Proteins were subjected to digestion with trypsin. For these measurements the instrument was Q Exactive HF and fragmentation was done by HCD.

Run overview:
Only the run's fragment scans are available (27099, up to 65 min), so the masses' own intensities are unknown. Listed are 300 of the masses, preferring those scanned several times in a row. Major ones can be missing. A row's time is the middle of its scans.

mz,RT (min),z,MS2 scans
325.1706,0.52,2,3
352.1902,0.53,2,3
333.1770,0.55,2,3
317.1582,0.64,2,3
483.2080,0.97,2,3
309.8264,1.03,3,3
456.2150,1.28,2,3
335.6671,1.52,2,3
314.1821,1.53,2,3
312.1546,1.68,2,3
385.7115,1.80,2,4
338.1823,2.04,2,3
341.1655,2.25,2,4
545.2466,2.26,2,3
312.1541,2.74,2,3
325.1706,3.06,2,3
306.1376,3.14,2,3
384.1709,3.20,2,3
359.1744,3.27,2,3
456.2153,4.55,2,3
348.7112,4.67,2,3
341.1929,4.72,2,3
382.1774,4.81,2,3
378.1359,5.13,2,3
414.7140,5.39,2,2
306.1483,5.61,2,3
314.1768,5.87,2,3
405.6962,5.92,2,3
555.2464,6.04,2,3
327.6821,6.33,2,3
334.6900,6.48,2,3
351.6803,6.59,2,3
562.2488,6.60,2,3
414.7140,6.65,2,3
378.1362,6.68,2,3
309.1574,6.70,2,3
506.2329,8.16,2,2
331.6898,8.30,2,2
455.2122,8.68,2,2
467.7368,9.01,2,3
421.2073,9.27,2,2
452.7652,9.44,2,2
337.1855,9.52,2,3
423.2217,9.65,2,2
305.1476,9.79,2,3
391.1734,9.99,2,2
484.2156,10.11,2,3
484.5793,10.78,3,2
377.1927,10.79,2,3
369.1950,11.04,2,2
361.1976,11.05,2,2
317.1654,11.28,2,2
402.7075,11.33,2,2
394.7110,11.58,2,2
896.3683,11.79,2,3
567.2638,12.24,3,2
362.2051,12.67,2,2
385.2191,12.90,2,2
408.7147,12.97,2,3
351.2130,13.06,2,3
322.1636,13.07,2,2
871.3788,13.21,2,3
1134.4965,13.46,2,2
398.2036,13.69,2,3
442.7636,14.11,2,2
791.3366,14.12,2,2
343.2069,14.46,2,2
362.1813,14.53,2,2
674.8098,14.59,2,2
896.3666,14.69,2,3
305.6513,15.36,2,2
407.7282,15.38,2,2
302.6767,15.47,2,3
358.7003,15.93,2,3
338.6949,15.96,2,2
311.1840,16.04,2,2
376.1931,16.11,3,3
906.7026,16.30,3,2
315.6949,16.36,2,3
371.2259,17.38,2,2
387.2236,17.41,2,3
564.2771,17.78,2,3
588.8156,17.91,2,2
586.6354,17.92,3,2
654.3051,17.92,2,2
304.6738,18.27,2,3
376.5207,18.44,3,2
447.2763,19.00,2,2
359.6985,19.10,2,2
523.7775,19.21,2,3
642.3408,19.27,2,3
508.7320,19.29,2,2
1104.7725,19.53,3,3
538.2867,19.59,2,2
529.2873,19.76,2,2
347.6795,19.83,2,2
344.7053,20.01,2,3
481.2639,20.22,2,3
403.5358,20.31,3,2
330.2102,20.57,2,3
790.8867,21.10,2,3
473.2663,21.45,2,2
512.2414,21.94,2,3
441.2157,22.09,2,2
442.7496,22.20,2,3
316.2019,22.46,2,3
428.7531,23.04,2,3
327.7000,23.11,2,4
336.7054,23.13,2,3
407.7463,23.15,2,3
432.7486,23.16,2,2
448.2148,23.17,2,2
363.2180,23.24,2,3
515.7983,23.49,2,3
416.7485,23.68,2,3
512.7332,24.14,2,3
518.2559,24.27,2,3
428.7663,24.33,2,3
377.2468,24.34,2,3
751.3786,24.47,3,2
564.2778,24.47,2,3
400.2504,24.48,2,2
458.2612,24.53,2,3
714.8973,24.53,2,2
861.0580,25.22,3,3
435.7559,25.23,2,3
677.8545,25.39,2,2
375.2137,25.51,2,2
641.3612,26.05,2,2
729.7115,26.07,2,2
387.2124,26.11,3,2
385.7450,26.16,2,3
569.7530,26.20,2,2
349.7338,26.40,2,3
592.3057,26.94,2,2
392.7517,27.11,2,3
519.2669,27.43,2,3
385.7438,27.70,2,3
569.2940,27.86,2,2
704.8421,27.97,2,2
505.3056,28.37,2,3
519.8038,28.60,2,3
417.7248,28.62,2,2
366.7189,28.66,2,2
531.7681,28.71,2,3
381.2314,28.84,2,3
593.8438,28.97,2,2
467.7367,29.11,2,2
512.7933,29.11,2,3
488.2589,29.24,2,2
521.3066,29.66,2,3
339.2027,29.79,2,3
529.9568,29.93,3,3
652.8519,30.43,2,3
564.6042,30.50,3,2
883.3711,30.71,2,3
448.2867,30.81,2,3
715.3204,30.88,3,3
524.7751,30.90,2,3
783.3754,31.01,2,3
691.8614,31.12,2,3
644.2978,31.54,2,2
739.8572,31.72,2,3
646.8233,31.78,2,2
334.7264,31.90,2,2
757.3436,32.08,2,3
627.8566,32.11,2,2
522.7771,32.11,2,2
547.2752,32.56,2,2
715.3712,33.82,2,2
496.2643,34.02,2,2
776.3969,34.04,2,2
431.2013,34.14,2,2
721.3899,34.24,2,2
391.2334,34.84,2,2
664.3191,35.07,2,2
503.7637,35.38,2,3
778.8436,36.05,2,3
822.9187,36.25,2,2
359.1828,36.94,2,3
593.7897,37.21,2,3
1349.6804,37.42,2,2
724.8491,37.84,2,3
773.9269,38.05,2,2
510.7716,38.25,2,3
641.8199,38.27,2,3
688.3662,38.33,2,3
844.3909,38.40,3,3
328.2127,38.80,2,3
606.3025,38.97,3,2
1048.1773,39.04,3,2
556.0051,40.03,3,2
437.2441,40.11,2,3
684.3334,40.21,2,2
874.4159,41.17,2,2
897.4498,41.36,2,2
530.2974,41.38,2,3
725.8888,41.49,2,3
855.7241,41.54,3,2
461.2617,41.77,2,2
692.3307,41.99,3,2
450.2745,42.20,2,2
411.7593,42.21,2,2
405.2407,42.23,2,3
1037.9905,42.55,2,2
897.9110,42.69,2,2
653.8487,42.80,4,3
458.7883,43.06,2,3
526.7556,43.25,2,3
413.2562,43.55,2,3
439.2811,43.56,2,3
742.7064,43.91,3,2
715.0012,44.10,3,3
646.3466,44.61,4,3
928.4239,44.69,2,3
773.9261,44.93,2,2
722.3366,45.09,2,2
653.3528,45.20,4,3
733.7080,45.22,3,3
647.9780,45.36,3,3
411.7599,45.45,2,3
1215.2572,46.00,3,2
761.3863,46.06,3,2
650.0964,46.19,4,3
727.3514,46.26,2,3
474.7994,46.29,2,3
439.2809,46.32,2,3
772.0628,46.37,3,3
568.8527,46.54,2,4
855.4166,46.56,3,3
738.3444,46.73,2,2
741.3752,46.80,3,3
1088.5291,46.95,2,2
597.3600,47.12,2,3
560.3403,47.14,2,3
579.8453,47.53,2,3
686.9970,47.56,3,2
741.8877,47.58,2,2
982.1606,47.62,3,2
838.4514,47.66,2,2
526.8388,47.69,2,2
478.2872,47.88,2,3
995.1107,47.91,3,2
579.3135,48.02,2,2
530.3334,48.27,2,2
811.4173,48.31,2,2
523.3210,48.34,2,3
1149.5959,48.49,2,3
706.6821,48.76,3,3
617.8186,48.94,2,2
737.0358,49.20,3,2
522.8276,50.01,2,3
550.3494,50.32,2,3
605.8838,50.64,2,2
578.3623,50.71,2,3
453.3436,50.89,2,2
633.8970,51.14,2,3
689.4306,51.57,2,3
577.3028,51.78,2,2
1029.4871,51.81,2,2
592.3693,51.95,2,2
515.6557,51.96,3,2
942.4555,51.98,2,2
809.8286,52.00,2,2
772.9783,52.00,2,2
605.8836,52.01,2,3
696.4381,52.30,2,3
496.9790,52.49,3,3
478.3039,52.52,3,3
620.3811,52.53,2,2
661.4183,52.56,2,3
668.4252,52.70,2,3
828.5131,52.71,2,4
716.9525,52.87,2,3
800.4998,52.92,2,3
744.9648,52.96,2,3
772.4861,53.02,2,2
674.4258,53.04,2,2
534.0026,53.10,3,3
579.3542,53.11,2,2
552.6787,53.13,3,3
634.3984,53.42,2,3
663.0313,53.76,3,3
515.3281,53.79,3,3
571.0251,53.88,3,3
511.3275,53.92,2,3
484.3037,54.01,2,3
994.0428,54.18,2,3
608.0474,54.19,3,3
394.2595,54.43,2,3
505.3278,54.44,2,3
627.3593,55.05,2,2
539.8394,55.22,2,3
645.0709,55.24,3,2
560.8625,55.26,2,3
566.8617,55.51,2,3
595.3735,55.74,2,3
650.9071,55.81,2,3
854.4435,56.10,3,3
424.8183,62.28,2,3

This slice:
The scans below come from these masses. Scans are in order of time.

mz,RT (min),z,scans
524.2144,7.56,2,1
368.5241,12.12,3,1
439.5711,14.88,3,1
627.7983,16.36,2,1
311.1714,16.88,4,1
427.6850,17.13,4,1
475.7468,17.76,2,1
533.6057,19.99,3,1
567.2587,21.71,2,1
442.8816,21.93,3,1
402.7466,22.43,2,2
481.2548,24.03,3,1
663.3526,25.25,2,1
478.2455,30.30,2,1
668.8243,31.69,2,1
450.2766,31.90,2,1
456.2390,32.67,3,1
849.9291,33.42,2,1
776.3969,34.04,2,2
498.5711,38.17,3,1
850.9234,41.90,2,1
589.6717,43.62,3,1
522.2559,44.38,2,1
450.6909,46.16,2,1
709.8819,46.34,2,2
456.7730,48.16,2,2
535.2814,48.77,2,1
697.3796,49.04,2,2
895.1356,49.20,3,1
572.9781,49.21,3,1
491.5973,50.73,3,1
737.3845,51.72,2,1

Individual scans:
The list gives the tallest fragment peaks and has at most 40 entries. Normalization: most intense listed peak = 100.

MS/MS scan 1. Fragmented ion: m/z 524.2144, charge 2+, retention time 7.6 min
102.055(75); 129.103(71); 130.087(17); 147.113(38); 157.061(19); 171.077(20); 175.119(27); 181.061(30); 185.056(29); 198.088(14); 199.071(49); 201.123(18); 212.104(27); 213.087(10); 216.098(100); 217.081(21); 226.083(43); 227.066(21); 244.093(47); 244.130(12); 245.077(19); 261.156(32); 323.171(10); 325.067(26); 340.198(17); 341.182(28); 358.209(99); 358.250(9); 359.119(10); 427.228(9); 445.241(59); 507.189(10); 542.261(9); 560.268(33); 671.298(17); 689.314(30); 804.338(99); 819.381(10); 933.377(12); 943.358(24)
Interpreted peaks: 147.113 [y1], 261.156 [y2], 358.209 [y3], 445.241 [y4], 560.268 [y5], 689.314 [y6], 804.338 [y7], 933.377 [y8], 244.093 [b2], 359.119 [b3], 129.103 [y1-H2O], 130.087 [y1-NH3], 244.130 [y2-NH3], 340.198 [y3-H2O], 341.182 [y3-NH3], 427.228 [y4-H2O], 542.261 [y5-H2O], 671.298 [y6-H2O], 226.083 [b2-H2O], 227.066 [b2-NH3], 216.098 [a2], 212.104 [internal PN], 217.081 [internal ED-CO], 245.077 [internal ED], 102.055 [immonium E]
Candidates, best first:
#1 NEDEDSPNK - high

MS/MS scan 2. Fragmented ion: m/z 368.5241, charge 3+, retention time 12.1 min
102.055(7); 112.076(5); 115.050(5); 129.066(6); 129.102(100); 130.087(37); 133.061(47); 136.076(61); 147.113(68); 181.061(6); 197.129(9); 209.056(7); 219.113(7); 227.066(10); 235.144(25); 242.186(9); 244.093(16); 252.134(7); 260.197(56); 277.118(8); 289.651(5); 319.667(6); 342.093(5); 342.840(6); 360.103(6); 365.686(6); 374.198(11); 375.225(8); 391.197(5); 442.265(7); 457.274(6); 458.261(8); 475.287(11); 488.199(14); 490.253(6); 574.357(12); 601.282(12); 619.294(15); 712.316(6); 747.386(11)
Interpreted peaks: 147.113 [y1], 260.197 [y2], 375.225 [y3], 490.253 [y4], 619.294 [y5], 747.386 [y6], 374.198 [y6^2], 244.093 [b2], 129.102 [y1-H2O], 130.087 [y1-NH3], 242.186 [y2-H2O], 601.282 [y5-H2O], 365.686 [y6-NH3^2], 227.066 [b2-NH3], 712.316 [b6-NH3], 342.093 [internal EDD-H2O], 360.103 [internal EDD], 488.199 [internal KEDD], 102.055 [immonium E]
Candidates, best first:
#1 DQIKEDDIK - high

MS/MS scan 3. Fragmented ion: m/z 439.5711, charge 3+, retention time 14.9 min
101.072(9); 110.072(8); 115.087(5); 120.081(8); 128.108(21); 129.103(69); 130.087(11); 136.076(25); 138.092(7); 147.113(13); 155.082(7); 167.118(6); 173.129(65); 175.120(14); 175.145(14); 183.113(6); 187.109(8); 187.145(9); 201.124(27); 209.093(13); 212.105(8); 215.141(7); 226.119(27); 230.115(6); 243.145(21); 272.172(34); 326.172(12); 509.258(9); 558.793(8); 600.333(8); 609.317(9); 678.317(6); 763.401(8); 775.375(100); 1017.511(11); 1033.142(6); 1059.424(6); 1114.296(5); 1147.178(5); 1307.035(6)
Interpreted peaks: 175.120 [y1], 272.172 [y2], 678.317 [y5], 775.375 [y6], 1017.511 [y8], 509.258 [y8^2], 558.793 [y9^2], 609.317 [y10^2], 201.124 [b2], 183.113 [b2-H2O], 173.129 [a2], 212.105 [internal PN], 243.145 [internal NK], 136.076 [immonium Y]
Candidates, best first:
#1 VTVNKPNYEPR - high

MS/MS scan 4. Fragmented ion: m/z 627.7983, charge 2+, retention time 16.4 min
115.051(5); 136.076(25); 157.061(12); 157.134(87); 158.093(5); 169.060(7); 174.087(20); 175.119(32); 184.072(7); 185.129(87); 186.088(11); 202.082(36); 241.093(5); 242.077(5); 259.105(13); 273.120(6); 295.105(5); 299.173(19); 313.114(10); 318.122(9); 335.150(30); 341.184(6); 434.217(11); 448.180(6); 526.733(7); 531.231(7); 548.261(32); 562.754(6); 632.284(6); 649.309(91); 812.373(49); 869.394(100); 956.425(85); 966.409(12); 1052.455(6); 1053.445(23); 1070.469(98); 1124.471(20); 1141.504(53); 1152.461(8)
Interpreted peaks: 175.119 [y1], 335.150 [y2], 434.217 [y3], 548.261 [y4], 649.309 [y5], 812.373 [y6], 869.394 [y7], 956.425 [y8], 1070.469 [y9], 1141.504 [y10], 185.129 [b2], 299.173 [b3], 158.093 [y1-NH3], 318.122 [y2-NH3], 531.231 [y4-NH3], 632.284 [y5-NH3], 1052.455 [y9-H2O], 1053.445 [y9-NH3], 526.733 [y9-H2O^2], 1124.471 [y10-NH3], 157.134 [a2], 174.087 [internal NS-CO], 184.072 [internal NS-H2O], 186.088 [internal AN], 202.082 [internal NS], 241.093 [internal NSG-H2O], 259.105 [internal NSG], 273.120 [internal ANS], 136.076 [immonium Y]
Candidates, best first:
#1 IANSGYTNVC[+57.0215]R - high

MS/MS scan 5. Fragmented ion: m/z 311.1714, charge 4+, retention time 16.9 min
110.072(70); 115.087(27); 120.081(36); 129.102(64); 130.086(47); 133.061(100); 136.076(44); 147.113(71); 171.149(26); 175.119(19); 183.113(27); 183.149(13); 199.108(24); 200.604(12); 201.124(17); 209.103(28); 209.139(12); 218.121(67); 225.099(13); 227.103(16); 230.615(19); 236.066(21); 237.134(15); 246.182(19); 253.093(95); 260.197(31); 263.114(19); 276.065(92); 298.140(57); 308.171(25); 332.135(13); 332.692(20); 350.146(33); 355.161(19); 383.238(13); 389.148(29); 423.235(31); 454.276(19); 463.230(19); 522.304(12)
Interpreted peaks: 147.113 [y1], 246.182 [y2], 383.238 [y3], 454.276 [y4], 253.093 [b2], 350.146 [b3], 463.230 [b4], 129.102 [y1-H2O], 130.086 [y1-NH3], 332.692 [y6-H2O^2], 332.135 [b3-H2O], 225.099 [a2], 308.171 [internal VAH], 110.072 [immonium H]
Candidates, best first:
#1 DHPLPEVAHVK - high

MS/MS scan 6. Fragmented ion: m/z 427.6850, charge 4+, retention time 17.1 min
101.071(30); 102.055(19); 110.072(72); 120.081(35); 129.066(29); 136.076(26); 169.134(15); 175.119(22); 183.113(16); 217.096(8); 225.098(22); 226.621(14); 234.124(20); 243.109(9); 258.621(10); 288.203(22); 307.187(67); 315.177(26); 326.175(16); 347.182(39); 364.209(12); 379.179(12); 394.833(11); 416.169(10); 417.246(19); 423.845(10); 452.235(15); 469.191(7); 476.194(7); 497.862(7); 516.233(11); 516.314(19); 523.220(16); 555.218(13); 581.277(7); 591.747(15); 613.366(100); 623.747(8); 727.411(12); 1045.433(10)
Interpreted peaks: 175.119 [y1], 379.179 [y3], 516.233 [y4], 258.621 [y4^2], 469.191 [y7^2], 555.218 [y9^2], 623.747 [y10^2], 416.169 [y10^3], 315.177 [y3-CH4SO], 452.235 [y4-CH4SO], 226.621 [y4-CH4SO^2], 591.747 [y10-CH4SO^2], 581.277 [b5-H2O], 1045.433 [b9-H2O], 523.220 [b9-H2O^2], 102.055 [immonium E], 110.072 [immonium H], 120.081 [immonium F], 136.076 [immonium Y]
Candidates, best first:
#1 LNFSHGDYEEHGM[+15.9949]R - fairly high

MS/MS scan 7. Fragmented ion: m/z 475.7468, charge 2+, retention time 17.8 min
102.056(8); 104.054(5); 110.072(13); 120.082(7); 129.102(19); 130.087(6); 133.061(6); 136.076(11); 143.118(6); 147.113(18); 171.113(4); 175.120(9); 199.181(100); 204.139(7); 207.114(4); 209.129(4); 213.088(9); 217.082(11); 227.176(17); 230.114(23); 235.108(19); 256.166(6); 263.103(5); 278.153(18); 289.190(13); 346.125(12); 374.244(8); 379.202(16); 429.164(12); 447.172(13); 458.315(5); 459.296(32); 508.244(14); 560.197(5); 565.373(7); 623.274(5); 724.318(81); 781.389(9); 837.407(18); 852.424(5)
Interpreted peaks: 147.113 [y1], 278.153 [y2], 379.202 [y3], 508.244 [y4], 623.274 [y5], 724.318 [y6], 837.407 [y7], 227.176 [b2], 129.102 [y1-H2O], 130.087 [y1-NH3], 199.181 [a2], 217.082 [internal TD], 346.125 [internal TDE], 447.172 [internal TDET], 102.056 [immonium E], 104.054 [immonium M]
Candidates, best first:
#1 IITDETMK - high

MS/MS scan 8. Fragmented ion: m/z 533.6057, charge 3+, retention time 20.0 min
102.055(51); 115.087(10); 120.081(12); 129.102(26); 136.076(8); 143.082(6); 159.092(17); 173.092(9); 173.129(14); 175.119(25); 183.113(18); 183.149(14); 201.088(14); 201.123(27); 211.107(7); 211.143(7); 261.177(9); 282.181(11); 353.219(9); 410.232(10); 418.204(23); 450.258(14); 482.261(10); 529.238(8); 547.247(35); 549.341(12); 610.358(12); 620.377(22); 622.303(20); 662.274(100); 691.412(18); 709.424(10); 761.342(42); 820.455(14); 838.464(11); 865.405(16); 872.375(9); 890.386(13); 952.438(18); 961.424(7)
Interpreted peaks: 175.119 [y1], 418.204 [y3], 547.247 [y4], 662.274 [y5], 761.342 [y6], 890.386 [y7], 961.424 [y8], 709.424 [b7], 838.464 [b8], 529.238 [y4-H2O], 872.375 [y7-H2O], 211.107 [b2-H2O], 549.341 [b5-H2O], 620.377 [b6-H2O], 691.412 [b7-H2O], 820.455 [b8-H2O], 102.055 [a1], 201.123 [a2], 115.087 [internal AA-CO], 143.082 [internal AA], 173.092 [internal AE-CO], 183.149 [internal PI-CO], 201.088 [internal AE], 211.143 [internal PI], 282.181 [internal PIA], 353.219 [internal PIAA], 482.261 [internal PIAAE]
Candidates, best first:
#1 EVKPIAAEVDENER - high

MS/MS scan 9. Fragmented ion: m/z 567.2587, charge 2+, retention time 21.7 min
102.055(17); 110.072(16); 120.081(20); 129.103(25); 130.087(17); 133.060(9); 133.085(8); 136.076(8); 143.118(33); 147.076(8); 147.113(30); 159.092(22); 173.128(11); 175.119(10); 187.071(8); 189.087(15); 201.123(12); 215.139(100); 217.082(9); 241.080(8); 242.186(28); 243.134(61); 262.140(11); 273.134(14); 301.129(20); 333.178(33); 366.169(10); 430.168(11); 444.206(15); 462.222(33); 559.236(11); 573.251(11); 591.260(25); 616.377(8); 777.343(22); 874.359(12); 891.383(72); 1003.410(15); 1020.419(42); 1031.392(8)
Interpreted peaks: 147.113 [y1], 262.140 [y2], 333.178 [y3], 462.222 [y4], 591.260 [y5], 777.343 [y6], 891.383 [y7], 1020.419 [y8], 243.134 [b2], 129.103 [y1-H2O], 130.087 [y1-NH3], 444.206 [y4-H2O], 573.251 [y5-H2O], 874.359 [y7-NH3], 1003.410 [y8-NH3], 215.139 [a2], 187.071 [internal AD], 273.134 [internal NW-CO], 301.129 [internal NW], 102.055 [immonium E], 159.092 [immonium W]
Candidates, best first:
#1 IENWEEADK - high

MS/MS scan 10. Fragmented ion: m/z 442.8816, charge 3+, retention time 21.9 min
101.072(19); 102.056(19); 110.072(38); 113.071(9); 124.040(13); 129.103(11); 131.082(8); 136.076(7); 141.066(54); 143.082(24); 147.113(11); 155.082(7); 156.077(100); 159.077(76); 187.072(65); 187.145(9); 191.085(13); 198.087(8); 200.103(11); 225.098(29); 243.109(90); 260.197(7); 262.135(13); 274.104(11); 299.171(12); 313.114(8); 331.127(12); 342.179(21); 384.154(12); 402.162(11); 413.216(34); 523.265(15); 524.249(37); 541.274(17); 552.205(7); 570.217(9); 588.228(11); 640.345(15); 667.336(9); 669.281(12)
Interpreted peaks: 156.077 [y1], 243.109 [y2], 342.179 [y3], 413.216 [y4], 541.274 [y5], 640.345 [y6], 187.072 [b2], 588.228 [b7], 225.098 [y2-H2O], 523.265 [y5-H2O], 524.249 [y5-NH3], 262.135 [y5-H2O^2], 570.217 [b7-H2O], 669.281 [b8-H2O], 159.077 [a2], 200.103 [internal QA], 274.104 [internal TGD], 299.171 [internal VQA], 331.127 [internal GTGD], 101.072 [immonium Q], 102.056 [immonium E], 110.072 [immonium H]
Candidates, best first:
#1 GEAGTGDVVQAVSH - high

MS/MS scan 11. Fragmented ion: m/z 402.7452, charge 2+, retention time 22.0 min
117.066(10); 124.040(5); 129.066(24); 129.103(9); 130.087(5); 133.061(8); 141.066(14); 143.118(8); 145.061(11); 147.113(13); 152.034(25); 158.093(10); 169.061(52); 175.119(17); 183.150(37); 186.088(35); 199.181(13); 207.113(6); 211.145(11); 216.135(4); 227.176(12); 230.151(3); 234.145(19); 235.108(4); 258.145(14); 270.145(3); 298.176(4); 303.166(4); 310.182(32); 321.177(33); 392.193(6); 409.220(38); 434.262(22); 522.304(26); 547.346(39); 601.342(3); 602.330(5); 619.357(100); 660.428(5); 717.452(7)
Interpreted peaks: 147.113 [y1], 234.145 [y2], 321.177 [y3], 434.262 [y4], 547.346 [y5], 660.428 [y6], 717.452 [y7], 145.061 [b2], 258.145 [b3], 129.103 [y1-H2O], 130.087 [y1-NH3], 216.135 [y2-H2O], 303.166 [y3-H2O], 117.066 [a2], 230.151 [a3]
Candidates, best first:
#1 SGILLSSK - high

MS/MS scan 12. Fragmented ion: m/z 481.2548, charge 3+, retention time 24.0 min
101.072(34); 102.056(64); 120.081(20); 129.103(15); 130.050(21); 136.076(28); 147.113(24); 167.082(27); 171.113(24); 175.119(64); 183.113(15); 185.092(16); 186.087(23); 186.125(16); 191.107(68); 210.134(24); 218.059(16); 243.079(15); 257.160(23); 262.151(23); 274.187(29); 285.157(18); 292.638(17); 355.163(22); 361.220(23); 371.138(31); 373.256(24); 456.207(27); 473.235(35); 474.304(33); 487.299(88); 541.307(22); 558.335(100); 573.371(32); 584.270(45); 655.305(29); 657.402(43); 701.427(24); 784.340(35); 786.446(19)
Interpreted peaks: 175.119 [y1], 274.187 [y2], 373.256 [y3], 487.299 [y4], 558.335 [y5], 657.402 [y6], 786.446 [y7], 456.207 [b4], 584.270 [b5], 655.305 [b6], 784.340 [b7], 257.160 [y2-NH3], 541.307 [y5-NH3], 171.113 [a2], 186.087 [internal AN], 285.157 [internal VAN], 355.163 [internal PEQ], 101.072 [immonium Q], 102.056 [immonium E]
Candidates, best first:
#1 TPEQQAEVANVVR with an M+1 precursor - high

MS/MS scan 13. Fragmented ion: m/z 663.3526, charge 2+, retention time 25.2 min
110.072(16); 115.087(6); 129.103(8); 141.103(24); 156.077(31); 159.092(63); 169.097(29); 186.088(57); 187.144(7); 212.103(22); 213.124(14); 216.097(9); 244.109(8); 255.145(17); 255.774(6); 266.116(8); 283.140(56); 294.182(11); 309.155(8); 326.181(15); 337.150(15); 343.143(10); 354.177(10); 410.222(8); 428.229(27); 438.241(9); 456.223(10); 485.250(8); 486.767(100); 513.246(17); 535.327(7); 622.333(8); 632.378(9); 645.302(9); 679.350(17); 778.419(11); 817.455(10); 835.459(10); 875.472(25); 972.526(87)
Interpreted peaks: 156.077 [y1], 622.333 [y6], 679.350 [y7], 778.419 [y8], 875.472 [y9], 438.241 [y9^2], 972.526 [y10], 486.767 [y10^2], 186.088 [b2], 283.140 [b3], 354.177 [b4], 266.116 [b3-NH3], 337.150 [b4-NH3], 255.145 [a3], 326.181 [a4], 141.103 [internal PA-CO], 169.097 [internal PA], 212.103 [internal NP], 294.182 [internal PPV], 535.327 [internal PVGPAL], 110.072 [immonium H]
Candidates, best first:
#1 ANPAPPVGPALGQH - high

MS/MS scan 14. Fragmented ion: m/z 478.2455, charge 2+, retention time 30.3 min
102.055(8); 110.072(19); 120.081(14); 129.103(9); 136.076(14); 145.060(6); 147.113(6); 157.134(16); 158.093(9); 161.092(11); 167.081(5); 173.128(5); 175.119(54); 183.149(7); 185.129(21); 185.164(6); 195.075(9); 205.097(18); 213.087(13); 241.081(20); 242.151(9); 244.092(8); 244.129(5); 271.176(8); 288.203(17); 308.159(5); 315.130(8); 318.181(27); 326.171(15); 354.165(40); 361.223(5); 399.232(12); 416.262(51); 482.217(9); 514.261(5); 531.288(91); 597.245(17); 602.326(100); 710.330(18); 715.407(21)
Interpreted peaks: 175.119 [y1], 288.203 [y2], 416.262 [y3], 531.288 [y4], 602.326 [y5], 715.407 [y6], 241.081 [b2], 354.165 [b3], 158.093 [y1-NH3], 271.176 [y2-NH3], 399.232 [y3-NH3], 514.261 [y4-NH3], 213.087 [a2], 326.171 [a3], 157.134 [internal LA-CO], 185.129 [internal LA], 242.151 [internal QI], 244.092 [internal DQ], 315.130 [internal ADQ], 102.055 [immonium E]
Candidates, best first:
#1 [-17.0265]-QELADQIR - high

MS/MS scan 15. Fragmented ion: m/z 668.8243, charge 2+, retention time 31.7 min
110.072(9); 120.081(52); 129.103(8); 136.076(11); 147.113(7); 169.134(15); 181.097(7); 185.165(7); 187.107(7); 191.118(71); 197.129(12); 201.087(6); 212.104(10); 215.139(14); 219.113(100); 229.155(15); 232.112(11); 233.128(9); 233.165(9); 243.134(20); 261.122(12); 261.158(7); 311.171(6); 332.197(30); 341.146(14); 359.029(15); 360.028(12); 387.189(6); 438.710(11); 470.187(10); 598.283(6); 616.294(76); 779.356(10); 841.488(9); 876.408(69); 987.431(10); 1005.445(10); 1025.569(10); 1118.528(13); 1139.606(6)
Interpreted peaks: 147.113 [y1], 616.294 [y5], 779.356 [y6], 876.408 [y7], 438.710 [y7^2], 1005.445 [y8], 1118.528 [y9], 219.113 [b2], 332.197 [b3], 129.103 [y1-H2O], 387.189 [y3-H2O], 598.283 [y5-H2O], 191.118 [a2], 212.104 [internal PN], 215.139 [internal LE-CO], 233.128 [internal PY-CO], 233.165 [internal FL-CO], 243.134 [internal LE], 261.122 [internal PY], 261.158 [internal FL], 341.146 [internal PNE], 470.187 [internal PNEE], 120.081 [immonium F], 136.076 [immonium Y]
Candidates, best first:
#1 AFLEPYPNEEK - high

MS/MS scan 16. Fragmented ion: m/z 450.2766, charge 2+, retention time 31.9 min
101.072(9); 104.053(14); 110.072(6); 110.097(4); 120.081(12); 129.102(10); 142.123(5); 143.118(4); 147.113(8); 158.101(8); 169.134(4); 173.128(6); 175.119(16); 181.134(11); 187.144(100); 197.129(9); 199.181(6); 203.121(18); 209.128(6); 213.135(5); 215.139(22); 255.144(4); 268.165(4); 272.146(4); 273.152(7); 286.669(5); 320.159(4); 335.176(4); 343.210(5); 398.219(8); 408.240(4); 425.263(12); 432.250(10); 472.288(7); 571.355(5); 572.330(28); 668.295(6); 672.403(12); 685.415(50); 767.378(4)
Interpreted peaks: 175.119 [y1], 425.263 [y3], 572.330 [y4], 286.669 [y4^2], 685.415 [y5], 343.210 [y5^2], 215.139 [b2], 408.240 [y3-NH3], 197.129 [b2-H2O], 187.144 [a2], 398.219 [internal IFH], 110.072 [immonium H], 120.081 [immonium F]
Candidates, best first:
#1 TIIFHLR - fairly high

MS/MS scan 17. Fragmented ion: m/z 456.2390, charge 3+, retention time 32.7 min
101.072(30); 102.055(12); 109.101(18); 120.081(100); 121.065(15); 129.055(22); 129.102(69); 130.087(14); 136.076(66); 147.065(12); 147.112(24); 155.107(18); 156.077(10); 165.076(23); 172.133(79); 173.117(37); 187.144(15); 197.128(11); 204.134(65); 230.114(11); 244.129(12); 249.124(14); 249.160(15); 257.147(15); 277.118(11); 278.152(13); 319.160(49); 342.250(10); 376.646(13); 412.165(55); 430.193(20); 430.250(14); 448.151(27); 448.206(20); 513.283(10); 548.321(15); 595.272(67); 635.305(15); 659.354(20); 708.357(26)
Interpreted peaks: 147.112 [y1], 204.134 [y2], 319.160 [y3], 448.206 [y4], 595.272 [y5], 708.357 [y6], 430.250 [b4], 659.354 [b6], 129.102 [y1-H2O], 130.087 [y1-NH3], 430.193 [y4-H2O], 513.283 [b5-H2O], 257.147 [b5-H2O^2], 230.114 [internal TQ], 249.124 [internal FE-CO], 277.118 [internal FE], 101.072 [immonium Q], 102.055 [immonium E], 120.081 [immonium F]
Candidates, best first:
#1 KIGMTQIFEDGK - high

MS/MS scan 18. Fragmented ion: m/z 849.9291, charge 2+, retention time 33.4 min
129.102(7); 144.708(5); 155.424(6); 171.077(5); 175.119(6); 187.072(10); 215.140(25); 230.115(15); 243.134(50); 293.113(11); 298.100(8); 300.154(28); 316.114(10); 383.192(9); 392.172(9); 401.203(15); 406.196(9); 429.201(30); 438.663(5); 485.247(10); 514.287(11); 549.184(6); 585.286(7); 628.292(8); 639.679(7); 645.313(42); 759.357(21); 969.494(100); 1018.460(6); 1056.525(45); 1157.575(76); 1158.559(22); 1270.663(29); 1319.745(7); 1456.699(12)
Interpreted peaks: 175.119 [y1], 392.172 [y3], 645.313 [y6], 759.357 [y7], 969.494 [y9], 485.247 [y9^2], 1056.525 [y10], 1157.575 [y11], 1270.663 [y12], 243.134 [b2], 300.154 [b3], 429.201 [b4], 628.292 [y6-NH3], 215.140 [a2], 401.203 [a4], 187.072 [internal EG], 316.114 [internal EGE]
Candidates, best first:
#1 LEGEITSPINPGVGC[+57.0215]R - high

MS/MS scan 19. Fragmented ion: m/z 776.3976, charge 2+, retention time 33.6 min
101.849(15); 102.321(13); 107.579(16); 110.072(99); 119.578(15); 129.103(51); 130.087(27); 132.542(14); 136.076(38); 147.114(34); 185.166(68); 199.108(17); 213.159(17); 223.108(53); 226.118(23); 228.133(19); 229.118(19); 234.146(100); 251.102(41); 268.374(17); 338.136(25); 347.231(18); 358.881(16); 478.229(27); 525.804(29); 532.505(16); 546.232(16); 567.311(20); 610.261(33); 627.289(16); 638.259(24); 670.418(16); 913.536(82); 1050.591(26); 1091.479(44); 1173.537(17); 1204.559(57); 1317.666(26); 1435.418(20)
Interpreted peaks: 147.114 [y1], 234.146 [y2], 347.231 [y3], 913.536 [y8], 1050.591 [y9], 525.804 [y9^2], 251.102 [b2], 338.136 [b3], 638.259 [b5], 1091.479 [b9], 1204.559 [b10], 1317.666 [b11], 129.103 [y1-H2O], 130.087 [y1-NH3], 670.418 [y6-NH3], 223.108 [a2], 610.261 [a5], 228.133 [internal IN], 110.072 [immonium H], 136.076 [immonium Y]
Candidates, best first:
#1 SYSYHPEINLISK with an M+1 precursor - high

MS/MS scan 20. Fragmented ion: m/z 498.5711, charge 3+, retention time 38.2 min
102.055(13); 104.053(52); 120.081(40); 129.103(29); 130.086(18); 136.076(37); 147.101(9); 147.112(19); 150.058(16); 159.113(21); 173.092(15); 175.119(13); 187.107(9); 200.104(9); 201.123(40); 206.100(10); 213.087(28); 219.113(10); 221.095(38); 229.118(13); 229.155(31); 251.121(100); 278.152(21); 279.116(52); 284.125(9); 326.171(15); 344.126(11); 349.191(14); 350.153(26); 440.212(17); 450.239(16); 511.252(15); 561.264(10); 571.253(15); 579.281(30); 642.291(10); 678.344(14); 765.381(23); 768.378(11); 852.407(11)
Interpreted peaks: 147.112 [y1], 278.152 [y2], 349.191 [y3], 450.239 [y4], 579.281 [y5], 678.344 [y6], 765.381 [y7], 852.407 [y8], 344.126 [b3], 571.253 [b5], 642.291 [b6], 129.103 [y1-H2O], 130.086 [y1-NH3], 561.264 [y5-H2O], 326.171 [internal PDL], 440.212 [internal PDLN], 511.252 [internal PDLNA], 102.055 [immonium E], 104.053 [immonium M]
Candidates, best first:
#1 MPDLNASSVETAMK - high

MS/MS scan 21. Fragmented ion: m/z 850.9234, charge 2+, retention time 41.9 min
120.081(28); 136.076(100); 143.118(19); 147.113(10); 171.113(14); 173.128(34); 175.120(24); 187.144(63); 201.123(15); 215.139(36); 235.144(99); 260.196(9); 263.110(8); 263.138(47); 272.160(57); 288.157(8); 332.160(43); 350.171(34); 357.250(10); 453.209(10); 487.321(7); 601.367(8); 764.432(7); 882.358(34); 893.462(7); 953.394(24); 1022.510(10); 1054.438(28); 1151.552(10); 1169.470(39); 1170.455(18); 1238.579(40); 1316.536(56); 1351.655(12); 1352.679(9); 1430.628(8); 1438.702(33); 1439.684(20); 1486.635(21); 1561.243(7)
Interpreted peaks: 147.113 [y1], 260.196 [y2], 487.321 [y4], 601.367 [y5], 764.432 [y6], 893.462 [y7], 1022.510 [y8], 1151.552 [y9], 1238.579 [y10], 1351.655 [y11], 1438.702 [y12], 263.138 [b2], 350.171 [b3], 332.160 [b3-H2O], 235.144 [a2], 173.128 [internal SI-CO], 201.123 [internal SI], 288.157 [internal SIS], 136.076 [immonium Y]
Candidates, best first:
#1 YVSISEEEYNNILK - high

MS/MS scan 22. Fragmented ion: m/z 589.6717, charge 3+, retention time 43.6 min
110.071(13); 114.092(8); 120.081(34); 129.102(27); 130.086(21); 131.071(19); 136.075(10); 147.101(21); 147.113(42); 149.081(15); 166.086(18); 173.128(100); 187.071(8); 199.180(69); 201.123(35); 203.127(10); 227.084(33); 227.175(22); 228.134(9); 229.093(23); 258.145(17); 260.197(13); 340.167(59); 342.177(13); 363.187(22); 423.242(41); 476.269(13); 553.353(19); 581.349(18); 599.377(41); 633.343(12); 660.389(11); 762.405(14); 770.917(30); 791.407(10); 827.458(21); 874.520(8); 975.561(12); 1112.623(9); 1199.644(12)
Interpreted peaks: 147.113 [y1], 363.187 [y3], 476.269 [y4], 660.389 [y6], 874.520 [y8], 975.561 [y9], 1112.623 [y10], 1199.644 [y11], 770.917 [y14^2], 827.458 [y15^2], 227.175 [b2], 129.102 [y1-H2O], 130.086 [y1-NH3], 258.145 [y2-H2O], 762.405 [y14-NH3^2], 199.180 [a2], 342.177 [internal LNN], 110.071 [immonium H]
Candidates, best first:
#1 ILNNLSHTTIAILSEK - high

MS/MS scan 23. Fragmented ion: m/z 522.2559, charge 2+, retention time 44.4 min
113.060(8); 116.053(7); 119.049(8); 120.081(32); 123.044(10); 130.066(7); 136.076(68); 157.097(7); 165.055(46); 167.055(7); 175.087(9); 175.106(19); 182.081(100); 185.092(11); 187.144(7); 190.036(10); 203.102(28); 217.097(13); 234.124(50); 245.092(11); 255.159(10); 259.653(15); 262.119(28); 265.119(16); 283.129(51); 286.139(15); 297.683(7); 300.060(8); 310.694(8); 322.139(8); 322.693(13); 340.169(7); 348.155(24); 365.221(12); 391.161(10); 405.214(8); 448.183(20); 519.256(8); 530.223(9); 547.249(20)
Interpreted peaks: 182.081 [y1], 283.129 [y2], 262.119 [b2], 391.161 [b3], 448.183 [b4], 547.249 [b5], 265.119 [y2-H2O], 245.092 [b2-NH3], 530.223 [b5-NH3], 234.124 [a2], 519.256 [a5], 157.097 [internal GV], 175.106 [internal TT-CO], 185.092 [internal TT-H2O], 203.102 [internal TT], 286.139 [internal EGV], 120.081 [immonium F], 136.076 [immonium Y]
Candidates, best first:
#1 NFEGVITTY - high

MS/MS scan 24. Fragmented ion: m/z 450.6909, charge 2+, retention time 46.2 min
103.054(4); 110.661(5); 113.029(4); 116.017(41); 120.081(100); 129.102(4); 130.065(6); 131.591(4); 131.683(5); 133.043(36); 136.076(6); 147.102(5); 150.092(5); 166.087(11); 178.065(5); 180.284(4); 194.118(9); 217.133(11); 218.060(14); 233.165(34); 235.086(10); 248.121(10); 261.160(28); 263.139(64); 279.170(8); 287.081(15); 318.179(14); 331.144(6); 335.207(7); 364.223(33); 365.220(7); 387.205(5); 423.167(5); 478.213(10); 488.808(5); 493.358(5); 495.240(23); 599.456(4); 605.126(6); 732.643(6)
Interpreted peaks: 166.087 [y1], 263.139 [y2], 423.167 [y3], 261.160 [b2], 318.179 [b3], 478.213 [b4], 233.165 [a2], 218.060 [internal GC[+57.0215]], 331.144 [internal LGC[+57.0215]], 120.081 [immonium F], 133.043 [immonium C(cam)]
Candidates, best first:
#1 FLGC[+57.0215]C[+57.0215]PF - fairly high

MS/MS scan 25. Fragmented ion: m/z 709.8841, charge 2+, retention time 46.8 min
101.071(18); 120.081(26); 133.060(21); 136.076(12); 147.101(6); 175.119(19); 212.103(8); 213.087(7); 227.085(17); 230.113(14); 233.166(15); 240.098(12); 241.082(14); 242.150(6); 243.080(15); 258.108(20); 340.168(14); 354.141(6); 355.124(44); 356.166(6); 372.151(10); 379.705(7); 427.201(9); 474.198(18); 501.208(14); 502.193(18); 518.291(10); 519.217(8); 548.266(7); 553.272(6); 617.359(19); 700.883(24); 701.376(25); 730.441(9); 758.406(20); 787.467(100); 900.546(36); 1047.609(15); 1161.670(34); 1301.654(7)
Interpreted peaks: 175.119 [y1], 518.291 [y4], 617.359 [y5], 730.441 [y6], 787.467 [y7], 900.546 [y8], 1047.609 [y9], 1161.670 [y10], 258.108 [b2], 372.151 [b3], 519.217 [b4], 240.098 [b2-H2O], 241.082 [b2-NH3], 354.141 [b3-H2O], 355.124 [b3-NH3], 501.208 [b4-H2O], 502.193 [b4-NH3], 101.071 [a1], 230.113 [a2], 700.883 [prec-H2O^2], 701.376 [prec-NH3^2], 120.081 [immonium F]
Candidates, best first:
#1 QENFIGIVTIER - high

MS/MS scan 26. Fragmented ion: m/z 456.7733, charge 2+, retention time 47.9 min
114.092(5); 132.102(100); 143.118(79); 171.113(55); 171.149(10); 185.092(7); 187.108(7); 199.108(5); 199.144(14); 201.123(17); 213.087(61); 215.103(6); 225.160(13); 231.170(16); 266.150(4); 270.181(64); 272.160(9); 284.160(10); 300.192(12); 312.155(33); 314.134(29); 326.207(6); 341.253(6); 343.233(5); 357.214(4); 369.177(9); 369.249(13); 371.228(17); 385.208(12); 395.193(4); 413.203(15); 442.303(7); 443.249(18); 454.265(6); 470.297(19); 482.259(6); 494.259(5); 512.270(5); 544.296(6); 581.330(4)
Interpreted peaks: 132.102 [y1], 231.170 [y2], 443.249 [y4], 544.296 [y5], 171.113 [b2], 270.181 [b3], 369.249 [b4], 470.297 [b5], 114.092 [y1-H2O], 143.118 [a2], 341.253 [a4], 442.303 [a5], 171.149 [internal VV-CO], 185.092 [internal PD-CO], 187.108 [internal DV-CO], 199.108 [internal TP], 199.144 [internal VV], 201.123 [internal VT], 213.087 [internal PD], 215.103 [internal DV], 300.192 [internal VVT], 312.155 [internal PDV], 314.134 [internal TPD], 413.203 [internal VTPD]
Candidates, best first:
#1 GIVVTPDVL - high

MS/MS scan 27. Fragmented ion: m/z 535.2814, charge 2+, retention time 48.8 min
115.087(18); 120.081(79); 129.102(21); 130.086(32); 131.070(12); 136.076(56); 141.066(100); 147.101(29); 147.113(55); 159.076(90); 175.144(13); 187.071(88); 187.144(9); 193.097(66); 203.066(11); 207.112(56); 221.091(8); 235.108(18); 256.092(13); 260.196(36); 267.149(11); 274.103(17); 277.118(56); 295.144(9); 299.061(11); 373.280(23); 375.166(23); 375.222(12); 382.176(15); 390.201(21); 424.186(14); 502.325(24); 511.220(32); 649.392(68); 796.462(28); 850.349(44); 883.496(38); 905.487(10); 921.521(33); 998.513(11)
Interpreted peaks: 147.113 [y1], 260.196 [y2], 373.280 [y3], 502.325 [y4], 649.392 [y5], 796.462 [y6], 883.496 [y7], 998.513 [y8], 187.071 [b2], 274.103 [b3], 129.102 [y1-H2O], 130.086 [y1-NH3], 256.092 [b3-H2O], 159.076 [a2], 203.066 [internal DS], 207.112 [internal SF-CO], 235.108 [internal SF], 267.149 [internal FF-CO], 277.118 [internal FE], 295.144 [internal FF], 382.176 [internal SFF], 390.201 [internal FEI], 424.186 [internal FFE], 511.220 [internal SFFE], 120.081 [immonium F]
Candidates, best first:
#1 ADSFFEIIK - high

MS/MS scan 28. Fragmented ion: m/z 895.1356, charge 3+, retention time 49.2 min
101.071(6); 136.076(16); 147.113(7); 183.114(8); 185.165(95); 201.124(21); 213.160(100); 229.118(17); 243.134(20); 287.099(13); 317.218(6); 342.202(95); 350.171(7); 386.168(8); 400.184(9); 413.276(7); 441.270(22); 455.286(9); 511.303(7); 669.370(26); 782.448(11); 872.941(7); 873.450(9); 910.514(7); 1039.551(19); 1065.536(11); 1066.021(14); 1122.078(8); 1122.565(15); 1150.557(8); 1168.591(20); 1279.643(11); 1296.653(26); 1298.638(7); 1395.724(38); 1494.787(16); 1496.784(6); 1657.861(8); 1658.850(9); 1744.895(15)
Interpreted peaks: 147.113 [y1], 317.218 [y3], 511.303 [y5], 669.370 [y7], 782.448 [y8], 910.514 [y9], 1039.551 [y10], 1168.591 [y11], 1296.653 [y12], 1395.724 [y13], 1494.787 [y14], 1657.861 [y15], 1744.895 [y16], 872.941 [y16^2], 1065.536 [y20^2], 1122.078 [y21^2], 213.160 [b2], 342.202 [b3], 441.270 [b4], 1279.643 [y12-NH3], 185.165 [a2], 413.276 [a4], 201.124 [internal EV-CO], 229.118 [internal EV], 243.134 [internal LE], 287.099 [internal GND], 350.171 [internal VSY], 386.168 [internal GNDV], 400.184 [internal LGND], 455.286 [internal LEVL], 101.071 [immonium Q], 136.076 [immonium Y], 873.450 [y16^2 M+1], 1658.850 [y15 M+1]
Candidates, best first:
#1 VLEVLGNDVSYVVQEEQLGTGHAVK - high

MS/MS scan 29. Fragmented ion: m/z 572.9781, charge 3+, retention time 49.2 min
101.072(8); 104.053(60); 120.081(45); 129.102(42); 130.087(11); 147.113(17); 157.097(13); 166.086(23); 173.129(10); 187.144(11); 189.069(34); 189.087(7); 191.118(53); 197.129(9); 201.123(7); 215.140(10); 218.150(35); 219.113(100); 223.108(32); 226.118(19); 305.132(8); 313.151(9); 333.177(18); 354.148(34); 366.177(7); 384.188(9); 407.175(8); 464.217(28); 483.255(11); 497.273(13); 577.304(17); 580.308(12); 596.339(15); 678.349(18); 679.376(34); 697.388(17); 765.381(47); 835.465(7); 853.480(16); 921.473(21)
Interpreted peaks: 147.113 [y1], 218.150 [y2], 333.177 [y3], 464.217 [y4], 577.304 [y5], 678.349 [y6], 765.381 [y7], 921.473 [y9], 197.129 [b2], 483.255 [b5], 596.339 [b6], 697.388 [b7], 853.480 [b9], 129.102 [y1-H2O], 130.087 [y1-NH3], 201.123 [y2-NH3], 679.376 [b7-H2O], 835.465 [b9-H2O], 157.097 [internal VG], 187.144 [internal LT-CO], 189.087 [internal ST], 215.140 [internal LT], 226.118 [internal PQ], 313.151 [internal PQS], 384.188 [internal PQSA], 497.273 [internal PQSAL], 101.072 [immonium Q], 104.053 [immonium M]
Candidates, best first:
#1 VPQSALTVGVSTIMDAK - high

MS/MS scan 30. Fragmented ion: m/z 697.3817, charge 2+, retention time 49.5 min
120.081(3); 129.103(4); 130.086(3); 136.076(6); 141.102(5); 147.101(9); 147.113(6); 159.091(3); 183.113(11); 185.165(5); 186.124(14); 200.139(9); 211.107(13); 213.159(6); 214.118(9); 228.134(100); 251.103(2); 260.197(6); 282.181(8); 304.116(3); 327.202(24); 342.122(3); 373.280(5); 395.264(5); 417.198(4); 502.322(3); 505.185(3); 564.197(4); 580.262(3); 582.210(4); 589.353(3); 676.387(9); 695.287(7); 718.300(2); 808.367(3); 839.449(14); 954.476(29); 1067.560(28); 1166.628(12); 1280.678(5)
Interpreted peaks: 147.113 [y1], 260.197 [y2], 373.280 [y3], 502.322 [y4], 589.353 [y5], 676.387 [y6], 839.449 [y7], 954.476 [y8], 1067.560 [y9], 1166.628 [y10], 1280.678 [y11], 228.134 [b2], 327.202 [b3], 129.103 [y1-H2O], 130.086 [y1-NH3], 211.107 [b2-NH3], 200.139 [a2], 185.165 [internal VL-CO], 186.124 [internal NV-CO], 213.159 [internal VL], 214.118 [internal NV], 251.103 [internal YS], 304.116 [internal SSE], 417.198 [internal SSEI], 136.076 [immonium Y]
Candidates, best first:
#1 INVLDYSSEILK - high

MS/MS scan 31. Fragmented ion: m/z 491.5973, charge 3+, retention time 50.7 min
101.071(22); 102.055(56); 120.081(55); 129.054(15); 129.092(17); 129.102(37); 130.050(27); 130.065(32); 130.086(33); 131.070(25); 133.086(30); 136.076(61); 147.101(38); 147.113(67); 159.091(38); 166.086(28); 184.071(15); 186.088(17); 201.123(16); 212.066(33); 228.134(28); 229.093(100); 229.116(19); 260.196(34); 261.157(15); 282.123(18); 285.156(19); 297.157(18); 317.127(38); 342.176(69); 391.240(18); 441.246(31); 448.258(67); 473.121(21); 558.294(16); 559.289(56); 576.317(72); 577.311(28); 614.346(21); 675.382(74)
Interpreted peaks: 147.113 [y1], 260.196 [y2], 391.240 [y3], 448.258 [y4], 576.317 [y5], 675.382 [y6], 229.093 [b2], 342.176 [b3], 441.246 [b4], 129.102 [y1-H2O], 130.086 [y1-NH3], 559.289 [y5-NH3], 212.066 [b2-NH3], 186.088 [internal QG], 201.123 [internal VE-CO], 228.134 [internal NI], 229.116 [internal VE], 285.156 [internal VQG], 317.127 [internal QGM], 101.071 [immonium Q], 102.055 [immonium E]
Candidates, best first:
#1 NNIVEEVVQGMIK - high

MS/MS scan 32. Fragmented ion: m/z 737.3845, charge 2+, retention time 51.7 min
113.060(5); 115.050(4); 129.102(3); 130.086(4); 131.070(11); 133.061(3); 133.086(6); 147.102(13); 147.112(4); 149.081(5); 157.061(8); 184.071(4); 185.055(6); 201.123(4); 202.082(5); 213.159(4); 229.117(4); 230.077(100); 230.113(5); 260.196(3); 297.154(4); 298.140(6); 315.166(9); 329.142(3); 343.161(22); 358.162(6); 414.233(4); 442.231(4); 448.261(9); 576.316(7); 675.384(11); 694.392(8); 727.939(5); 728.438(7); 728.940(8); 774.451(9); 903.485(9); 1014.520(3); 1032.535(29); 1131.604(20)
Against scan 31, this peptide measures about 0.98 Da heavier. Shared peaks include scan 31's y1, y2, y4, y5 and y6. Shifted by that mass: that scan's b2 to 230.077, b3 to 343.161, b4 to 442.231.
Interpreted peaks: 147.112 [y1], 260.196 [y2], 448.261 [y4], 576.316 [y5], 675.384 [y6], 774.451 [y7], 1032.535 [y9], 1131.604 [y10], 230.077 [b2], 343.161 [b3], 442.231 [b4], 129.102 [y1-H2O], 130.086 [y1-NH3], 1014.520 [y9-H2O], 202.082 [a2], 315.166 [a3], 414.233 [a4], 201.123 [internal N[+0.9840]I-CO], 213.159 [internal IV], 229.117 [internal N[+0.9840]I], 358.162 [internal VEE]
Candidates, best first:
#1 NN[+0.9840]IVEEVVQGMIK - low
#2 N[+0.9840]NIVEEVVQGMIK - very low
Too few site-determining ions to place the modification firmly.

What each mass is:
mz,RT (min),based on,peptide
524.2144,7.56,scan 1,NEDEDSPNK
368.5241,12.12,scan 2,DQIKEDDIK
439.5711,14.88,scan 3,VTVNKPNYEPR
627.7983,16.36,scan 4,IANSGYTNVC[+57.0215]R
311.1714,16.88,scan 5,DHPLPEVAHVK
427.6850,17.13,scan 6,LNFSHGDYEEHGM[+15.9949]R
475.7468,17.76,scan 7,IITDETMK
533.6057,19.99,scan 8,EVKPIAAEVDENER
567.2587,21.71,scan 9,IENWEEADK
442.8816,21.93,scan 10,GEAGTGDVVQAVSH
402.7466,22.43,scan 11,SGILLSSK
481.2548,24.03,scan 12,TPEQQAEVANVVR with an M+1 precursor
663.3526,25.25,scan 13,ANPAPPVGPALGQH
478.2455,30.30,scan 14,[-17.0265]-QELADQIR
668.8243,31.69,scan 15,AFLEPYPNEEK
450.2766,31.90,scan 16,TIIFHLR
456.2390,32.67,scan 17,KIGMTQIFEDGK
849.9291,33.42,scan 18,LEGEITSPINPGVGC[+57.0215]R
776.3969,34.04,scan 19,SYSYHPEINLISK with an M+1 precursor
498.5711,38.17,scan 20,MPDLNASSVETAMK
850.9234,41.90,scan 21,YVSISEEEYNNILK
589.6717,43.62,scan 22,ILNNLSHTTIAILSEK
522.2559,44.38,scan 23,NFEGVITTY
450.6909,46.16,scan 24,FLGC[+57.0215]C[+57.0215]PF
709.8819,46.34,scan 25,QENFIGIVTIER
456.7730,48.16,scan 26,GIVVTPDVL
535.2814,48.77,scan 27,ADSFFEIIK
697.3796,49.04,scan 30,INVLDYSSEILK
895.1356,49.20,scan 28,VLEVLGNDVSYVVQEEQLGTGHAVK
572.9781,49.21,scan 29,VPQSALTVGVSTIMDAK
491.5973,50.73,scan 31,NNIVEEVVQGMIK
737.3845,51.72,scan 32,NN[+0.9840]IVEEVVQGMIK (site uncertain)